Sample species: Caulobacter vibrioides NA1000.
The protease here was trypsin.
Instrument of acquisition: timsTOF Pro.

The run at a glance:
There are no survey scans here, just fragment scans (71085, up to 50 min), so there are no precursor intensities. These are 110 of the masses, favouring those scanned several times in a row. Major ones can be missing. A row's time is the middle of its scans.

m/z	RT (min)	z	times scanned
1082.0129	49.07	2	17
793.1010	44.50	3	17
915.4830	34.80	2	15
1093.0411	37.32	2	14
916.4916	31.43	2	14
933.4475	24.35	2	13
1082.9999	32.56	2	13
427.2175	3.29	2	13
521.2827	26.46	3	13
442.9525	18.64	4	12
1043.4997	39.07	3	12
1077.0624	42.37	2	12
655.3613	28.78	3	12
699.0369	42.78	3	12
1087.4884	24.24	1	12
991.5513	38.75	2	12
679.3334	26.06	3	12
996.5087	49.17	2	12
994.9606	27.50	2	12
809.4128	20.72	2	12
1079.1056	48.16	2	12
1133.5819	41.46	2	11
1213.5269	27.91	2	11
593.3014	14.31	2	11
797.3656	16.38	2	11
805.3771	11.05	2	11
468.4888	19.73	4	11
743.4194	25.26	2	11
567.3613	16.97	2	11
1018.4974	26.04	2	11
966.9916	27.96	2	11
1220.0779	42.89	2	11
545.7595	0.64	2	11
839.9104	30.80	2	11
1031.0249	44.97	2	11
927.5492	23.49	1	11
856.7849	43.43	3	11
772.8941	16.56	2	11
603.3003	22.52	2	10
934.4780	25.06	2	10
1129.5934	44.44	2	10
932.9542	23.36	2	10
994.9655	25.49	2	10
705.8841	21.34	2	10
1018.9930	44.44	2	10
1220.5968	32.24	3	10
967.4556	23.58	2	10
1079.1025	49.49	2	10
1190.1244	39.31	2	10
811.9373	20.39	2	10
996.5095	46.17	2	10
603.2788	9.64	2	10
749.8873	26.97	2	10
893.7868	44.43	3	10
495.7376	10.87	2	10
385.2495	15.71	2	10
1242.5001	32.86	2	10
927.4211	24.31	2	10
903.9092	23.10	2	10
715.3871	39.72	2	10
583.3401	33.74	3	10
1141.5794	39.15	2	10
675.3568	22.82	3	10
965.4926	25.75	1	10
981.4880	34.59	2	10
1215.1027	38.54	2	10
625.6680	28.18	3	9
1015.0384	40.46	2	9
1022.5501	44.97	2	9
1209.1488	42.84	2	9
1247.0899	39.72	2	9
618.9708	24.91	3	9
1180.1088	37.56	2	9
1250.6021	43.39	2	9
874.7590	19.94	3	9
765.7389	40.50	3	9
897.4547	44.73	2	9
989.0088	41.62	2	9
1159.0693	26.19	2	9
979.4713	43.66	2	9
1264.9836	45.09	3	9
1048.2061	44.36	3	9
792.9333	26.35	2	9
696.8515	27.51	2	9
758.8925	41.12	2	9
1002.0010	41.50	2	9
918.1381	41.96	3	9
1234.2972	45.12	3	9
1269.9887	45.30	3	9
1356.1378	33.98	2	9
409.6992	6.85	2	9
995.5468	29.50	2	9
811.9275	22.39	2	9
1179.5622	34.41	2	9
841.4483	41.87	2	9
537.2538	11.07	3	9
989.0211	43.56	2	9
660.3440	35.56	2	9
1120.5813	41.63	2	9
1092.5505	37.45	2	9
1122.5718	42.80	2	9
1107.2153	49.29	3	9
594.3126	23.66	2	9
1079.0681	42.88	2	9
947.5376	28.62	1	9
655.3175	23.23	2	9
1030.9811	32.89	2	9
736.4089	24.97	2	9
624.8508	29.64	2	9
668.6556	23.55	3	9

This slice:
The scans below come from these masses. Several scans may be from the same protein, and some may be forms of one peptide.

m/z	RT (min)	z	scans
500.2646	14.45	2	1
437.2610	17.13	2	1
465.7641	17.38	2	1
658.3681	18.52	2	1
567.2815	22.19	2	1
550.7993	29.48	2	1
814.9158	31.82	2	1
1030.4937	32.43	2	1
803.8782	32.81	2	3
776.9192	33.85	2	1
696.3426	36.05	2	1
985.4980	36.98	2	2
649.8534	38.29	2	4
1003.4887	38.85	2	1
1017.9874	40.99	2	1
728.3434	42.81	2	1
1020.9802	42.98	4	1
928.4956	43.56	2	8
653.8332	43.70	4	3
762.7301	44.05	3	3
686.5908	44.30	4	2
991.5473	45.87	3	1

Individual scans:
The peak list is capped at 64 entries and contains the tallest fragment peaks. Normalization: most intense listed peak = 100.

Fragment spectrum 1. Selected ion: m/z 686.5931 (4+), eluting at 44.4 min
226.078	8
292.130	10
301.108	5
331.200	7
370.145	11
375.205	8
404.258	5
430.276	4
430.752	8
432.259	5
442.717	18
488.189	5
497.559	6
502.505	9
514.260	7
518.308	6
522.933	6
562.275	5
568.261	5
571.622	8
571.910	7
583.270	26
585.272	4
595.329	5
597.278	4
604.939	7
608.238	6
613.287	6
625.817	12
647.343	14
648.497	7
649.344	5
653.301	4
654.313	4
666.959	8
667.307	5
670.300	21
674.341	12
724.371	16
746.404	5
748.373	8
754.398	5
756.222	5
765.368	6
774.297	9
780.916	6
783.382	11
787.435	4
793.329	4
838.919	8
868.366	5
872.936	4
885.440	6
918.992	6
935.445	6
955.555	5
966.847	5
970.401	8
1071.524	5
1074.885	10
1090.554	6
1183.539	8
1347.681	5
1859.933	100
Marked peaks:
  404.258 y3
  518.308 y4
  647.343 y5
  746.404 y6
  724.371 y13^2
  780.916 y14^2
  1859.933 y17
  583.270 b5
  670.300 b6
  783.382 b7
  442.717 b8^2
  1183.539 b11
  1071.524 y9-18
  872.936 y16-18^2
  765.368 b7-18
Top candidate: MTHVNSLTPSDITSAVDDIVENTKR
Conf.: 90%
Lower-ranked matches: -

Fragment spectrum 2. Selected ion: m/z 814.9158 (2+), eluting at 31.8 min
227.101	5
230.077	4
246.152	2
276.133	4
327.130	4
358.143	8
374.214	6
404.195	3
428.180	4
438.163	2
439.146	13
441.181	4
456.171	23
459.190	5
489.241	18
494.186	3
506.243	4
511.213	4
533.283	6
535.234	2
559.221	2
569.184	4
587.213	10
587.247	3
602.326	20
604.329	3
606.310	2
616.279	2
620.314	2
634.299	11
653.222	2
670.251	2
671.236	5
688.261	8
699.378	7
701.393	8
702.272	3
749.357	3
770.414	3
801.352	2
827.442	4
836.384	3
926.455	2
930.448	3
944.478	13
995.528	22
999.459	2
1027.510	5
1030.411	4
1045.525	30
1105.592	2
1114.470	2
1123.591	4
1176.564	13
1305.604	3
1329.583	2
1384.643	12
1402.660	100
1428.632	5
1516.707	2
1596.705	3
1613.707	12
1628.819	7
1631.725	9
Marked peaks:
  489.241 y4
  602.326 y5
  699.378 y6
  770.414 y7
  827.442 y8
  995.528 y10
  1123.591 y11
  506.243 b4
  634.299 b5
  930.448 b9
  1027.510 b10
  606.310 a5
  1628.819 precursor
  404.195 int(FQQ)
  535.234 int(MFQQ)
Top candidate: VMFQQPAGAPIQEGR
Conf.: 99%
Lower-ranked matches: -
Likely also present: AMVGGTDYSESPFNR (2+, m/z 815.86): y4 533.283, y5 620.314, y6 749.357, y7 836.384, y8 999.459, y13 1428.632

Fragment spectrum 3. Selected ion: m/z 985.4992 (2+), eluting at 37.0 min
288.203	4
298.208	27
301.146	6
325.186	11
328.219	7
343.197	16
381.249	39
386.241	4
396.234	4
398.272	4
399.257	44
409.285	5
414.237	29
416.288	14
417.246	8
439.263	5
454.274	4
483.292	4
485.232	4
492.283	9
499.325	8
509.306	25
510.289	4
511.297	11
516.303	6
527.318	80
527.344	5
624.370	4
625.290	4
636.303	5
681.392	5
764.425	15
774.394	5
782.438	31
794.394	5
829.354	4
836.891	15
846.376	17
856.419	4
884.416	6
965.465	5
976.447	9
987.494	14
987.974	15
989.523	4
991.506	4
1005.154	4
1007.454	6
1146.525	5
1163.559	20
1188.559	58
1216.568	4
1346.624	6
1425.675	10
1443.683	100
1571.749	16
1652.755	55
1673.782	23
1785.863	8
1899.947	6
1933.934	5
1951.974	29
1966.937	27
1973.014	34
Marked peaks:
  288.203 y2
  417.246 y3
  774.394 y6
  1188.559 y10
  1346.624 y12
  1443.683 y13
  1571.749 y14
  836.891 y15^2
  1785.863 y16
  298.208 b3
  399.257 b4
  527.318 b5
  624.370 b6
  681.392 b7
  782.438 b8
  636.303 y11-18^2
  1425.675 y13-18
  381.249 b4-18
  509.306 b5-18
  510.289 b5-17
  764.425 b8-18
  499.325 a5
  325.186 int(ITQ-18)
  343.197 int(ITQ)
Top candidate: ALITQPGTPGEMEEVEIR
Conf.: 99%
Lower-ranked matches: -

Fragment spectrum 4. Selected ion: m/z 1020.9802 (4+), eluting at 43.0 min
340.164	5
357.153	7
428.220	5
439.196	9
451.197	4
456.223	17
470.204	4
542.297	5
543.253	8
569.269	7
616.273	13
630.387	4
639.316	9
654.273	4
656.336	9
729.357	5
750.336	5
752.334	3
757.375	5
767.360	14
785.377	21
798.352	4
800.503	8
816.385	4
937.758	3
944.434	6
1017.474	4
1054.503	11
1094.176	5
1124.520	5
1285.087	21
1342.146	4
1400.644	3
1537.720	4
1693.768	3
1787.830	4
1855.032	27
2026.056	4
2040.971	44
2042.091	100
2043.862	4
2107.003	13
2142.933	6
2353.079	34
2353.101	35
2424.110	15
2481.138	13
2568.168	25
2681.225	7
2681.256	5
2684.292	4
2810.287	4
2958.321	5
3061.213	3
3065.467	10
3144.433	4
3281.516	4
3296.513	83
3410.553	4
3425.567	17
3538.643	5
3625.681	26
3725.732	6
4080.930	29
Marked peaks:
  2142.933 y18
  2353.079 y20
  2424.110 y21
  2481.138 y22
  2568.168 y23
  2681.256 y24
  2810.287 y25
  3296.513 y30
  3425.567 y31
  3538.643 y32
  3625.681 y33
  357.153 b4
  456.223 b5
  543.253 b6
  656.336 b7
  785.377 b8
  1400.644 b14
  439.196 b5-17
  639.316 b7-17
  767.360 b8-18
  1787.830 b34-17^2
  340.164 int(PGGQ)
  616.273 int(PGGQFE)
Top candidate: NGANVSLEPGGQFELSGAPLSTMHEIC(cam)EETGQHLDEVK
Conf.: 90%
Lower-ranked matches: -

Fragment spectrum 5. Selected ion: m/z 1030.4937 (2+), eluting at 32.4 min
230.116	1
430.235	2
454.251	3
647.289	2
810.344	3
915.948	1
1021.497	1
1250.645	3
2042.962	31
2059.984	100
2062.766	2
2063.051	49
Marked peaks:
  454.251 y4
  1250.645 y12
  915.948 y17^2
  230.116 b2
  430.235 b4
  647.289 b6
  810.344 b7
  1021.497 precursor-18^2
  2059.984 precursor
Top candidate: QTTVGC(cam)YPTEGGLIEAHAR
Conf.: 90%
Lower-ranked matches: -

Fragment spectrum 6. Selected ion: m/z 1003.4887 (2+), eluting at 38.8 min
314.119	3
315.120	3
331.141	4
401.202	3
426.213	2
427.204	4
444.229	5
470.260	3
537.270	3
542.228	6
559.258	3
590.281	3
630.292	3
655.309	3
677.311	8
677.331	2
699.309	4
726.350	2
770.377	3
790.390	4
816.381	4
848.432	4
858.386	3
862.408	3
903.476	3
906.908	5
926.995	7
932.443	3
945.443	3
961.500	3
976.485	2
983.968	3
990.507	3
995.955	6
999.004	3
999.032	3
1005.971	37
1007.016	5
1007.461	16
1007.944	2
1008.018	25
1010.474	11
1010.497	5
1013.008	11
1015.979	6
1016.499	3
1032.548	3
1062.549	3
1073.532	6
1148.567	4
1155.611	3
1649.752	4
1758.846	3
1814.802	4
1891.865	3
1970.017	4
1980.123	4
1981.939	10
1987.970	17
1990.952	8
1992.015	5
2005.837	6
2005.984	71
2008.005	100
Marked peaks:
  590.281 y5
  677.311 y6
  790.390 y7
  903.476 y8
  1148.567 y11
  331.141 b3
  444.229 b4
  559.258 b5
  630.292 b6
  858.386 b8
  945.443 b9
  314.119 b3-17
  426.213 b4-18
  427.204 b4-17
  542.228 b5-17
  2005.984 precursor
Top candidate: QMAIDADLSTGLISQDEAK
Conf.: 90%
Lower-ranked matches: -

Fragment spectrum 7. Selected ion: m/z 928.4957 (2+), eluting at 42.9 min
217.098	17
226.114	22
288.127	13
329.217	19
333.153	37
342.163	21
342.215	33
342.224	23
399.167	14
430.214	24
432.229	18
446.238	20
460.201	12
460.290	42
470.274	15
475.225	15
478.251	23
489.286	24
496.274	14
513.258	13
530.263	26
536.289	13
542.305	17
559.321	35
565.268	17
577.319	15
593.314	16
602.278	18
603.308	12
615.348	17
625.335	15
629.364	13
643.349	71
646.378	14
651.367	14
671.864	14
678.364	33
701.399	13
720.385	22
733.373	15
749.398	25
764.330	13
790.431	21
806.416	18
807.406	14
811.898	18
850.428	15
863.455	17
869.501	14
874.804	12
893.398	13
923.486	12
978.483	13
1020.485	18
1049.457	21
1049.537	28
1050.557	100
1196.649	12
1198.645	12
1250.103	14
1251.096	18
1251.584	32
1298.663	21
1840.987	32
Marked peaks:
  478.251 y4
  577.319 y5
  678.364 y6
  749.398 y7
  1049.537 y11
  559.321 b5
  806.416 y16-18^2
  470.274 b4-18
  542.305 b5-17
  643.349 b6-17
  333.153 int(NFA)
  446.238 int(LNFA)
Top candidate: LLNFATFGATAATVTETK
Conf.: 90%
Lower-ranked matches: -

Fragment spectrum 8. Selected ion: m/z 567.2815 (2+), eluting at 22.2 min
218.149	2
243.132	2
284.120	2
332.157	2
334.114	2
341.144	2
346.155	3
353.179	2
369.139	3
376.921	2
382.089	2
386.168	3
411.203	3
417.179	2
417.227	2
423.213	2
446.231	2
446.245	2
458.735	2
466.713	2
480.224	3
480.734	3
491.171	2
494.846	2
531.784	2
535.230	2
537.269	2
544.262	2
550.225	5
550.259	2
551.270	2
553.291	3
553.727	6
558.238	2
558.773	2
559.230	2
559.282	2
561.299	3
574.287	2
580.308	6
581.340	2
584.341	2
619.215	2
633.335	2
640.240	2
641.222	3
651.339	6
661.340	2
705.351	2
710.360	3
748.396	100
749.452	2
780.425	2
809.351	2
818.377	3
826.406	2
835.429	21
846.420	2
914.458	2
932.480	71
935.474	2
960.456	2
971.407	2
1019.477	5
Marked peaks:
  580.308 y4
  651.339 y5
  748.396 y6
  835.429 y7
  932.480 y8
  386.168 b4
  633.335 y5-18
  369.139 b4-17
  558.773 precursor-17^2
  243.132 int(IE)
  332.157 int(PAY)
  353.179 int(PSPA)
  574.287 int(PAYIE)
Top candidate: SNPSPAYIER
Conf.: 99%
Lower-ranked matches: -

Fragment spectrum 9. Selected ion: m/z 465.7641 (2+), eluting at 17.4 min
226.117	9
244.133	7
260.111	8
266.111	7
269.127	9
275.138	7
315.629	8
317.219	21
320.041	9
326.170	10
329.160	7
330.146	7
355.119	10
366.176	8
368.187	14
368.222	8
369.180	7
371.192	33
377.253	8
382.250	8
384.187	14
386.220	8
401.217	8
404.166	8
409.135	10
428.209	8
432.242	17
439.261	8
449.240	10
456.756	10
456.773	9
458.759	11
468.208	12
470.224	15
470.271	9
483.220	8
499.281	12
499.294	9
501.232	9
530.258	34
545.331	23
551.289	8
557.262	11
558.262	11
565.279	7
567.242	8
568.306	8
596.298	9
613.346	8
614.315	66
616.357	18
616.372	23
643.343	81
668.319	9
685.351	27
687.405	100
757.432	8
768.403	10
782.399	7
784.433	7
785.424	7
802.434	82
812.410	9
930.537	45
Marked peaks:
  317.219 y3
  432.242 y4
  545.331 y5
  616.372 y6
  687.405 y7
  802.434 y8
  244.133 b2
  499.294 b5
  614.315 b6
  685.351 b7
  784.433 b8
  226.117 b2-18
  368.187 b4-18
  369.180 b4-17
  596.298 b6-18
  668.319 b7-17
  456.756 precursor-18^2
  371.192 int(DAAL)
Top candidate: KDAALDAVK
Conf.: 99%
Lower-ranked matches: -

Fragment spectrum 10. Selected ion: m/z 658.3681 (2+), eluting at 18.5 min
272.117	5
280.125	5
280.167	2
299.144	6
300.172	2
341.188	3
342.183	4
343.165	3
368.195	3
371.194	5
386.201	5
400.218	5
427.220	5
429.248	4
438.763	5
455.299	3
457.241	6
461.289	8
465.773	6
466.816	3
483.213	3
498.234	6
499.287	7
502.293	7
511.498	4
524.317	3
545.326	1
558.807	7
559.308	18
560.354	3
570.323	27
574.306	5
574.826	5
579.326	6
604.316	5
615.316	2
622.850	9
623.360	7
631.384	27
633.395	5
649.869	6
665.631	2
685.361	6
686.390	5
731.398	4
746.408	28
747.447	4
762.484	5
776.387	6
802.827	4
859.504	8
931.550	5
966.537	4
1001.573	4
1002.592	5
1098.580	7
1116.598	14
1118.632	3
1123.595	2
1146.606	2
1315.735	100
Marked peaks:
  461.289 y4
  560.354 y5
  631.384 y6
  746.408 y7
  859.504 y8
  465.773 y9^2
  1001.573 y10
  1116.598 y11
  558.807 y11^2
  622.850 y12^2
  386.201 b4
  457.241 b5
  570.323 b6
  685.361 b7
  1098.580 y11-18
  368.195 b4-18
  966.537 b10-17
  1123.595 b12-18
  429.248 a5
  649.869 precursor-17^2
  1315.735 precursor
  371.194 int(DAAL)
Top candidate: AKDAALDAVKSAR
Conf.: 99%
Lower-ranked matches: -

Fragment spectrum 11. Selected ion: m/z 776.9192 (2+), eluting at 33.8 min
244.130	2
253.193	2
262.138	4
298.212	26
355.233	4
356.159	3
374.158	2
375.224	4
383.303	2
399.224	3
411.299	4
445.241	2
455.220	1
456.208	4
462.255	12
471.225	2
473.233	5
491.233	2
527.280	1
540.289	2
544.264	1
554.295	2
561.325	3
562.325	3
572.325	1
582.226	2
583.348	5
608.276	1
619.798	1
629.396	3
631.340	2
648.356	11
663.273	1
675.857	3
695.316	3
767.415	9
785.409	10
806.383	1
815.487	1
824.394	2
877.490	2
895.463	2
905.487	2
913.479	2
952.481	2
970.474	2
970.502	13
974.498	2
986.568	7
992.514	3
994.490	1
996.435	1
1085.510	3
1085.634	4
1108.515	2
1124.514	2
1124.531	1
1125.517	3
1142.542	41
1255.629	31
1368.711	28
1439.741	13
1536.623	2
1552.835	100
Marked peaks:
  262.138 y2
  375.224 y3
  462.255 y4
  561.325 y5
  648.356 y6
  785.409 y7
  913.479 y8
  970.502 y9
  1085.510 y10
  1142.542 y11
  1255.629 y12
  1368.711 y13
  1439.741 y14
  298.212 b3
  411.299 b4
  583.348 b6
  905.487 b9
  992.514 b10
  244.130 y2-18
  631.340 y6-17
  767.415 y7-18
  895.463 y8-18
  952.481 y9-18
  1124.531 y11-18
  1125.517 y11-17
  619.798 y12-17^2
  675.857 y13-18^2
  974.498 b10-18
  383.303 a4
  877.490 a9
  1552.835 precursor
  355.233 int(ALLG)
  399.224 int(LLGD)
Top candidate: LALLGDGQHSVSLDK
Conf.: 99%
Lower-ranked matches: -

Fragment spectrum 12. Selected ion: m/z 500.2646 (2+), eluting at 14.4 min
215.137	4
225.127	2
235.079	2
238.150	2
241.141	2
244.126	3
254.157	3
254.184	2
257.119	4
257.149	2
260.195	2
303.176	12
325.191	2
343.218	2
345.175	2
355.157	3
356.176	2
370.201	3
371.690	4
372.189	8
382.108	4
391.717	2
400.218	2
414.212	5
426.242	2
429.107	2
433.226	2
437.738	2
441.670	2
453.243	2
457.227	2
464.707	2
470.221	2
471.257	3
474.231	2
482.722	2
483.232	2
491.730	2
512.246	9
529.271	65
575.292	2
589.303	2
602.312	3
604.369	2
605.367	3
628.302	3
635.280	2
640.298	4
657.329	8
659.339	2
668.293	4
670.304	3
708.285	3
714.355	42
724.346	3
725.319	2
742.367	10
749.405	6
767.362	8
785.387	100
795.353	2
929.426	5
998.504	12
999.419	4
Marked peaks:
  303.176 y2
  529.271 y4
  657.329 y5
  714.355 y6
  785.387 y7
  215.137 b2
  471.257 b5
  414.212 y3-18
  512.246 y4-17
  640.298 y5-17
  453.243 b5-18
  355.157 int(QPE)
Top candidate: TLAGQPEQR
Conf.: 90%
Lower-ranked matches: AATQVEPQR (10%)
Another sequence also explains some of the peaks.

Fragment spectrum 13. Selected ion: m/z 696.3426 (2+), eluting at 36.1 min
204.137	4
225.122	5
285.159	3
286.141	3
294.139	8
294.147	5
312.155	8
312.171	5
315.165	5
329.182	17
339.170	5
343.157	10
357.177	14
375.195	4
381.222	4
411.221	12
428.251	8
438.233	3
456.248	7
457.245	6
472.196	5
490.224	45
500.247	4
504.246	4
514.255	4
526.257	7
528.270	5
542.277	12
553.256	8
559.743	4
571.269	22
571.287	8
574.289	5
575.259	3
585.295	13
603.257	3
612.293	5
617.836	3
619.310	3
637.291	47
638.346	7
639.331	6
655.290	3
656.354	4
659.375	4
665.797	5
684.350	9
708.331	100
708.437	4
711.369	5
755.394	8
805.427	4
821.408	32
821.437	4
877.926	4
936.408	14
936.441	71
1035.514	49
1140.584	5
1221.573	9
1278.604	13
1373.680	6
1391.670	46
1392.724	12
Marked peaks:
  375.195 y3
  490.224 y4
  637.291 y5
  708.331 y6
  821.408 y7
  936.441 y8
  1035.514 y9
  1221.573 y11
  1278.604 y12
  357.177 b4
  456.248 b5
  571.269 b6
  684.350 b7
  755.394 b8
  339.170 b4-18
  438.233 b5-18
  553.256 b6-18
  329.182 a4
  428.251 a5
  1391.670 precursor
  286.141 int(GEV)
Top candidate: LGGEVDIAFDEAR
Conf.: 99%
Lower-ranked matches: -

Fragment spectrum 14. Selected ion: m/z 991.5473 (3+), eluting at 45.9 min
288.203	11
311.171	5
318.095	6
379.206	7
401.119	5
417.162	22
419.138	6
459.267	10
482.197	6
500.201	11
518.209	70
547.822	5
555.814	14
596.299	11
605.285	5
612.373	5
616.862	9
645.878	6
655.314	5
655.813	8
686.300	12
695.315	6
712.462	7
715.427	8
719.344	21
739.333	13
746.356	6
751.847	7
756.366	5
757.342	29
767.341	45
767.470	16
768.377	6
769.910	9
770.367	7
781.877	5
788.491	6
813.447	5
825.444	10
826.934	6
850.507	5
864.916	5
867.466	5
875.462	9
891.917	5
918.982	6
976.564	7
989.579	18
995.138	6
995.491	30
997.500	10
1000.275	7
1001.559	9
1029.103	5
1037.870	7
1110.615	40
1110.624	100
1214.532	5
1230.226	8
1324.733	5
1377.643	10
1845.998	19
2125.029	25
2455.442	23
Marked peaks:
  288.203 y2
  1110.624 y11
  555.814 y11^2
  1324.733 y13
  2455.442 y25
  318.095 b3
  417.162 b4
  518.209 b5
  686.300 b7
  757.342 b8
  500.201 b5-18
  739.333 b8-18
  311.171 int(PVN)
Top candidate: SDDVTPAAPLVLDAVALTLPSSAGPVNILR
Conf.: 90%
Lower-ranked matches: -

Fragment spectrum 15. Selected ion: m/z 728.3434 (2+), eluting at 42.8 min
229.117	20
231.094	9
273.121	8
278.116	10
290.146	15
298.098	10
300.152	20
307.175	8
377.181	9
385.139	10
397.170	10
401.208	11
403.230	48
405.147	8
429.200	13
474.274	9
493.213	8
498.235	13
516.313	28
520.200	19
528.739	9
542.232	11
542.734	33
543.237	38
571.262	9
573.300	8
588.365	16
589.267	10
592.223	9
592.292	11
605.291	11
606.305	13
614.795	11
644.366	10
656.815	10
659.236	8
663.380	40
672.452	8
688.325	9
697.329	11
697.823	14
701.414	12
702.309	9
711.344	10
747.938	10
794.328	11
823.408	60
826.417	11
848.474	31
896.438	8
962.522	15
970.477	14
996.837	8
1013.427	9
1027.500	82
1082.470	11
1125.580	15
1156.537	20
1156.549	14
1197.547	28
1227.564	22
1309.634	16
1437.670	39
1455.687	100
Marked peaks:
  290.146 y2
  403.230 y3
  516.313 y4
  663.380 y5
  823.408 y6
  970.477 y7
  1027.500 y8
  1156.549 y9
  1227.564 y10
  229.117 b2
  300.152 b3
  429.200 b4
  273.121 y2-17
  605.291 y10-18^2
  1455.687 precursor
Top candidate: LDAEGFC(cam)FIIDR
Conf.: 90%
Lower-ranked matches: -

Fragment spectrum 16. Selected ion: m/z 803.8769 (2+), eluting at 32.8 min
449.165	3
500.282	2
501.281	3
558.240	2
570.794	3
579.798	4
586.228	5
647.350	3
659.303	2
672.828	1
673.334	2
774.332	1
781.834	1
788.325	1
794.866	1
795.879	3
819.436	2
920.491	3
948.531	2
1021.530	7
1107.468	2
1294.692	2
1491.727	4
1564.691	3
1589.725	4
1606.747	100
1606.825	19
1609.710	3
Marked peaks:
  500.282 y4
  647.350 y5
  819.436 y7
  920.491 y8
  1021.530 y9
  579.798 y10^2
  672.828 y12^2
  1491.727 y13
  449.165 b4
  586.228 b5
  788.325 b7
  1107.468 b10
  570.794 y10-18^2
  794.866 precursor-18^2
  1606.747 precursor
  673.334 y12^2 M+1
Top candidate: DFADHTTTAFPEVR
Conf.: 99%
Lower-ranked matches: -

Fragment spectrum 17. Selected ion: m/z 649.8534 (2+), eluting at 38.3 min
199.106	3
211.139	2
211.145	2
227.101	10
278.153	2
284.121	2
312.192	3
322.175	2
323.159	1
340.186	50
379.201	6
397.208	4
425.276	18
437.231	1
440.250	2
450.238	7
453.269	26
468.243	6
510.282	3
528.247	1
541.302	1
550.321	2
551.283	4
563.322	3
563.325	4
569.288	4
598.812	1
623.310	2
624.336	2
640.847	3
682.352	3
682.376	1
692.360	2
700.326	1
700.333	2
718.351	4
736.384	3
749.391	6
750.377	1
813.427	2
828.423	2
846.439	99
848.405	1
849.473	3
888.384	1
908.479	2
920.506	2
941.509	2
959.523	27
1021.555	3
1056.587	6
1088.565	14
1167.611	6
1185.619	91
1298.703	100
Marked peaks:
  278.153 y2
  379.201 y3
  450.238 y4
  563.322 y5
  692.360 y6
  749.391 y7
  846.439 y8
  959.523 y9
  1088.565 y10
  1185.619 y11
  211.145 b2
  340.186 b3
  453.269 b4
  550.321 b5
  736.384 b7
  849.473 b8
  920.506 b9
  1021.555 b10
  828.423 y8-18
  941.509 y9-18
  1167.611 y11-18
  322.175 b3-18
  312.192 a3
  425.276 a4
  640.847 precursor-18^2
  1298.703 precursor
  199.106 int(PE-28)
  227.101 int(PE)
  397.208 int(ELPG)
  468.243 int(PGEIA)
Top candidate: LPELPGEIATMK
Conf.: 99%
Lower-ranked matches: -

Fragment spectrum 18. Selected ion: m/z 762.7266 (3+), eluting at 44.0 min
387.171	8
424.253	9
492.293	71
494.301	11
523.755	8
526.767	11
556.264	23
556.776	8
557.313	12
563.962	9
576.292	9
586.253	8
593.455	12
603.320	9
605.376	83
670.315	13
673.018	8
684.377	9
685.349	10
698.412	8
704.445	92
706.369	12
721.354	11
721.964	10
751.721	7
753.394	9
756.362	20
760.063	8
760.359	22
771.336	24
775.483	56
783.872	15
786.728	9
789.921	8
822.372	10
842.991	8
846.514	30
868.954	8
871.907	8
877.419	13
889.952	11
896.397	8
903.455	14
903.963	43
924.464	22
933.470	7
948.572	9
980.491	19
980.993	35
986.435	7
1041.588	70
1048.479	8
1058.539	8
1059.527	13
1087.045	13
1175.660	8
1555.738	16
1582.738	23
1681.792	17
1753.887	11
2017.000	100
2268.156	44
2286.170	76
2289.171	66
Marked peaks:
  492.293 y4
  605.376 y5
  704.445 y6
  775.483 y7
  846.514 y8
  1175.660 y11
  980.491 y19^2
  2017.000 y20
  1058.539 y21^2
  1087.045 y22^2
  424.253 b5
  685.349 b8
  556.264 b12^2
  670.315 b14^2
  1582.738 b17
  1681.792 b18
  2286.170 precursor
  387.171 int(TMGP)
  980.993 y19^2 M+1
Top candidate: LGVGPSSSHTMGPMTAAVLFIGR
Conf.: 99%
Lower-ranked matches: -

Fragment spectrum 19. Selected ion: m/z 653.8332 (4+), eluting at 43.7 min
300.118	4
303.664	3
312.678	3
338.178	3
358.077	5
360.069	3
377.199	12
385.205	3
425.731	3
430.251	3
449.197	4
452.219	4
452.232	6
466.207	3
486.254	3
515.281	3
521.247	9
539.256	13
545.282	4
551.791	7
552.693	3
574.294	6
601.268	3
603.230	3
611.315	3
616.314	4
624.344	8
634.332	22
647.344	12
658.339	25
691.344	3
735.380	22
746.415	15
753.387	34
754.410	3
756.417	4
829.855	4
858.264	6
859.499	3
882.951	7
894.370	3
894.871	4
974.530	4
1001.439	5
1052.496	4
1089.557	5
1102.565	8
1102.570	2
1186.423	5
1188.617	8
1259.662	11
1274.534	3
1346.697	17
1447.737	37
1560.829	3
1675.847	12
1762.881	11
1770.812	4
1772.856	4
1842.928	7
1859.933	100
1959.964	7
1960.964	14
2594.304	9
Against scan 1, this peptide measures about 131.04 Da lighter. Shared peaks include scan 1's y5, y6 and y17. Shifted by that mass, divided by the ion's charge: that scan's b5 to 452.219 (b4 here), b6 to 539.256 (b5 here), b8^2 to 377.199 (b7^2 here), b11 to 1052.496 (b10 here).
Marked peaks:
  647.344 y5
  746.415 y6
  859.499 y7
  430.251 y7^2
  974.530 y8
  1089.557 y9
  545.282 y9^2
  1188.617 y10
  1259.662 y11
  1346.697 y12
  1447.737 y13
  1560.829 y14
  1675.847 y15
  1762.881 y16
  1859.933 y17
  1960.964 y18
  338.178 b3
  452.219 b4
  539.256 b5
  753.387 b7
  377.199 b7^2
  425.731 b8^2
  1052.496 b10
  1842.928 y17-17
  521.247 b5-18
  634.332 b6-18
  735.380 b7-18
  574.294 b11-18^2
  300.118 int(PSD)
Top candidate: THVNSLTPSDITSAVDDIVENTKR
Conf.: 99%
Lower-ranked matches: -

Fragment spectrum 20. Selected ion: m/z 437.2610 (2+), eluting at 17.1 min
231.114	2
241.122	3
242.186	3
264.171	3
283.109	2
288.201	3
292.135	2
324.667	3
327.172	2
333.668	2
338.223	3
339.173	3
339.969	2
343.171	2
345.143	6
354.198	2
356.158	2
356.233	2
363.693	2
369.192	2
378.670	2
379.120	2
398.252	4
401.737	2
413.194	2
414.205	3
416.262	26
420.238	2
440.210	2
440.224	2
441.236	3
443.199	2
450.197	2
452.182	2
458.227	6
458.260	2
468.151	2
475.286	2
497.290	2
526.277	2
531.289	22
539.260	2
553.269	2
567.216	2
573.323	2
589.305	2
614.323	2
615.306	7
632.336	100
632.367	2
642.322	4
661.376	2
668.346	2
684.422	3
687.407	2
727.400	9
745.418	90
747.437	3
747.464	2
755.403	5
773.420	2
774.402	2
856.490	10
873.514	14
Marked peaks:
  288.201 y2
  416.262 y3
  531.289 y4
  632.336 y5
  745.418 y6
  242.186 b2
  458.260 b4
  398.252 y3-18
  614.323 y5-18
  615.306 y5-17
  441.236 b4-17
  873.514 precursor
  345.143 int(TDQ)
  458.227 int(LTDQ)
Top candidate: KLTDQIR
Conf.: 99%
Lower-ranked matches: -

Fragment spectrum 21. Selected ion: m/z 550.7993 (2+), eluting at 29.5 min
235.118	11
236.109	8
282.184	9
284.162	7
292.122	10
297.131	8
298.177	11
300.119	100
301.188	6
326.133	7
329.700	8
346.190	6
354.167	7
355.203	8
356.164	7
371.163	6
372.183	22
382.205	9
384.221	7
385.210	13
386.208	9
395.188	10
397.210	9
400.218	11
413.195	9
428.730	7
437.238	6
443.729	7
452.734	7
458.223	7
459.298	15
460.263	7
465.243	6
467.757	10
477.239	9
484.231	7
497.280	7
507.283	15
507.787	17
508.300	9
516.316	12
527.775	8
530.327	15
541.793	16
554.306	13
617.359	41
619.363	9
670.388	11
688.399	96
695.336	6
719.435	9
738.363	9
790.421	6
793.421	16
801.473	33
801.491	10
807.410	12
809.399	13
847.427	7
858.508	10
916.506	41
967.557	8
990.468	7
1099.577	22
Marked peaks:
  530.327 y6
  617.359 y7
  688.399 y8
  916.506 y10
  507.283 y11^2
  300.119 b3
  670.388 y8-18
  395.188 b4-18
  541.793 precursor-18^2
  397.210 int(PDIA)
  507.787 y11^2 M+1
Top candidate: SPDIASAVAAAK
Conf.: 99%
Lower-ranked matches: -

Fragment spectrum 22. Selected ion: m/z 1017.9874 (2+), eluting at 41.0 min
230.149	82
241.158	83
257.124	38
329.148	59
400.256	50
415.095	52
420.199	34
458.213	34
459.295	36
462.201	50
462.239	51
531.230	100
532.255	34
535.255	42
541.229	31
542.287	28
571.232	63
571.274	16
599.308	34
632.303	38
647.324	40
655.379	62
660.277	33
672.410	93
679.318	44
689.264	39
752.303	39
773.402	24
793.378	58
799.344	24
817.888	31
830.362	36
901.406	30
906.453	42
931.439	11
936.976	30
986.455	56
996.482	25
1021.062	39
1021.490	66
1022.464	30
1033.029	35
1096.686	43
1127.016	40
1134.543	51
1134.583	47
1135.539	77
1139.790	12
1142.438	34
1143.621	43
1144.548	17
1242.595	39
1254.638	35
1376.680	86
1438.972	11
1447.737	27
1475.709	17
Marked peaks:
  532.255 y5
  679.318 y6
  793.378 y7
  906.453 y8
  1021.490 y9
  1134.543 y10
  1376.680 y12
  1447.737 y13
  531.230 b5
  901.406 b9
  1242.595 b12
  458.213 y4-17
  996.482 b10-18
  329.148 int(AQE)
Top candidate: MAQEAGAEIIDLNFGC(cam)PAK
Conf.: 99%
Lower-ranked matches: -

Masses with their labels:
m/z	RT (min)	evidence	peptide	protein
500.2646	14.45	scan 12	TLAGQPEQR	-
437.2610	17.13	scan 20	KLTDQIR	flhA
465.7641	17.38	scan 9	KDAALDAVK	DUF883 domain-containing protein (A0A0H3CDR1)
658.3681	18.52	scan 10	AKDAALDAVKSAR	DUF883 domain-containing protein (A0A0H3CDR1)
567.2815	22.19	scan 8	SNPSPAYIER	DUF1800 domain-containing protein (A0A0H3CAT6)
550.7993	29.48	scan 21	SPDIASAVAAAK	Type-4 uracil-DNA glycosylase (A0A0H3C7U1)
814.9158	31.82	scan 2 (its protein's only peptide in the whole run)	VMFQQPAGAPIQEGR	Conserved hypothetical membrane protein (A0A0H3C7I3) (rests on one peptide)
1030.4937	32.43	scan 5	QTTVGC(cam)YPTEGGLIEAHAR	hemH
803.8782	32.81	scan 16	DFADHTTTAFPEVR	Glutamate--cysteine ligase (A0A0H3CDJ0)
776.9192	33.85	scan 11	LALLGDGQHSVSLDK	L-serine dehydratase (A0A0H3CB11)
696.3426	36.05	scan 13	LGGEVDIAFDEAR	L-serine dehydratase (A0A0H3CB11)
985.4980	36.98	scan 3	ALITQPGTPGEMEEVEIR	3-methylmercaptopropionyl-CoA ligase (A0A0H3C6D9)
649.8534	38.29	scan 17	LPELPGEIATMK	Glutamate--cysteine ligase (A0A0H3CDJ0)
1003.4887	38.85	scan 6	QMAIDADLSTGLISQDEAK	flhA
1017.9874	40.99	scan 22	MAQEAGAEIIDLNFGC(cam)PAK	tRNA-dihydrouridine synthase (A0A0H3CAD3)
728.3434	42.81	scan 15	LDAEGFC(cam)FIIDR	3-methylmercaptopropionyl-CoA ligase (A0A0H3C6D9)
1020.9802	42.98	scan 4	NGANVSLEPGGQFELSGAPLSTMHEIC(cam)EETGQHLDEVK	Glutamate--cysteine ligase (A0A0H3CDJ0)
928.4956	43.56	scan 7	LLNFATFGATAATVTETK	DUF1800 domain-containing protein (A0A0H3CAT6)
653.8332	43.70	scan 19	THVNSLTPSDITSAVDDIVENTKR	DUF883 domain-containing protein (A0A0H3CDR1)
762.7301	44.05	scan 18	LGVGPSSSHTMGPMTAAVLFIGR	L-serine dehydratase (A0A0H3CB11)
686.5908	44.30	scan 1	MTHVNSLTPSDITSAVDDIVENTKR	DUF883 domain-containing protein (A0A0H3CDR1)
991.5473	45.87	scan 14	SDDVTPAAPLVLDAVALTLPSSAGPVNILR	ABC transporter ATP-binding protein (A0A0H3CAF2)

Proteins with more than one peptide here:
- Scans 1, 9, 10 and 19: 4 peptides of DUF883 domain-containing protein (CCNA_03579, A0A0H3CDR1). These scans cover residues 1-38 of its 102 residues.
- Scans 3 and 15: 2 peptides of 3-methylmercaptopropionyl-CoA ligase (CCNA_01382, A0A0H3C6D9). These scans cover residues 21-38 and 467-478 of its 583 residues.
- Scans 4, 16 and 17: 3 peptides of Glutamate--cysteine ligase (CCNA_03527, A0A0H3CDJ0). These scans cover residues 85-122 and 287-312 of its 453 residues.
- Scans 6 and 20: 2 peptides of Flagellar biosynthesis protein FlhA (flhA, Q03845). These scans cover residues 169-187 and 388-394 of its 700 residues.
- Scans 7 and 8: 2 peptides of DUF1800 domain-containing protein (CCNA_02497, A0A0H3CAT6). These scans cover residues 65-82 and 367-376 of its 601 residues.
- Scans 11, 13 and 18: 3 peptides of L-serine dehydratase (CCNA_03206, A0A0H3CB11). These scans cover residues 11-33, 99-111 and 413-427 of its 462 residues.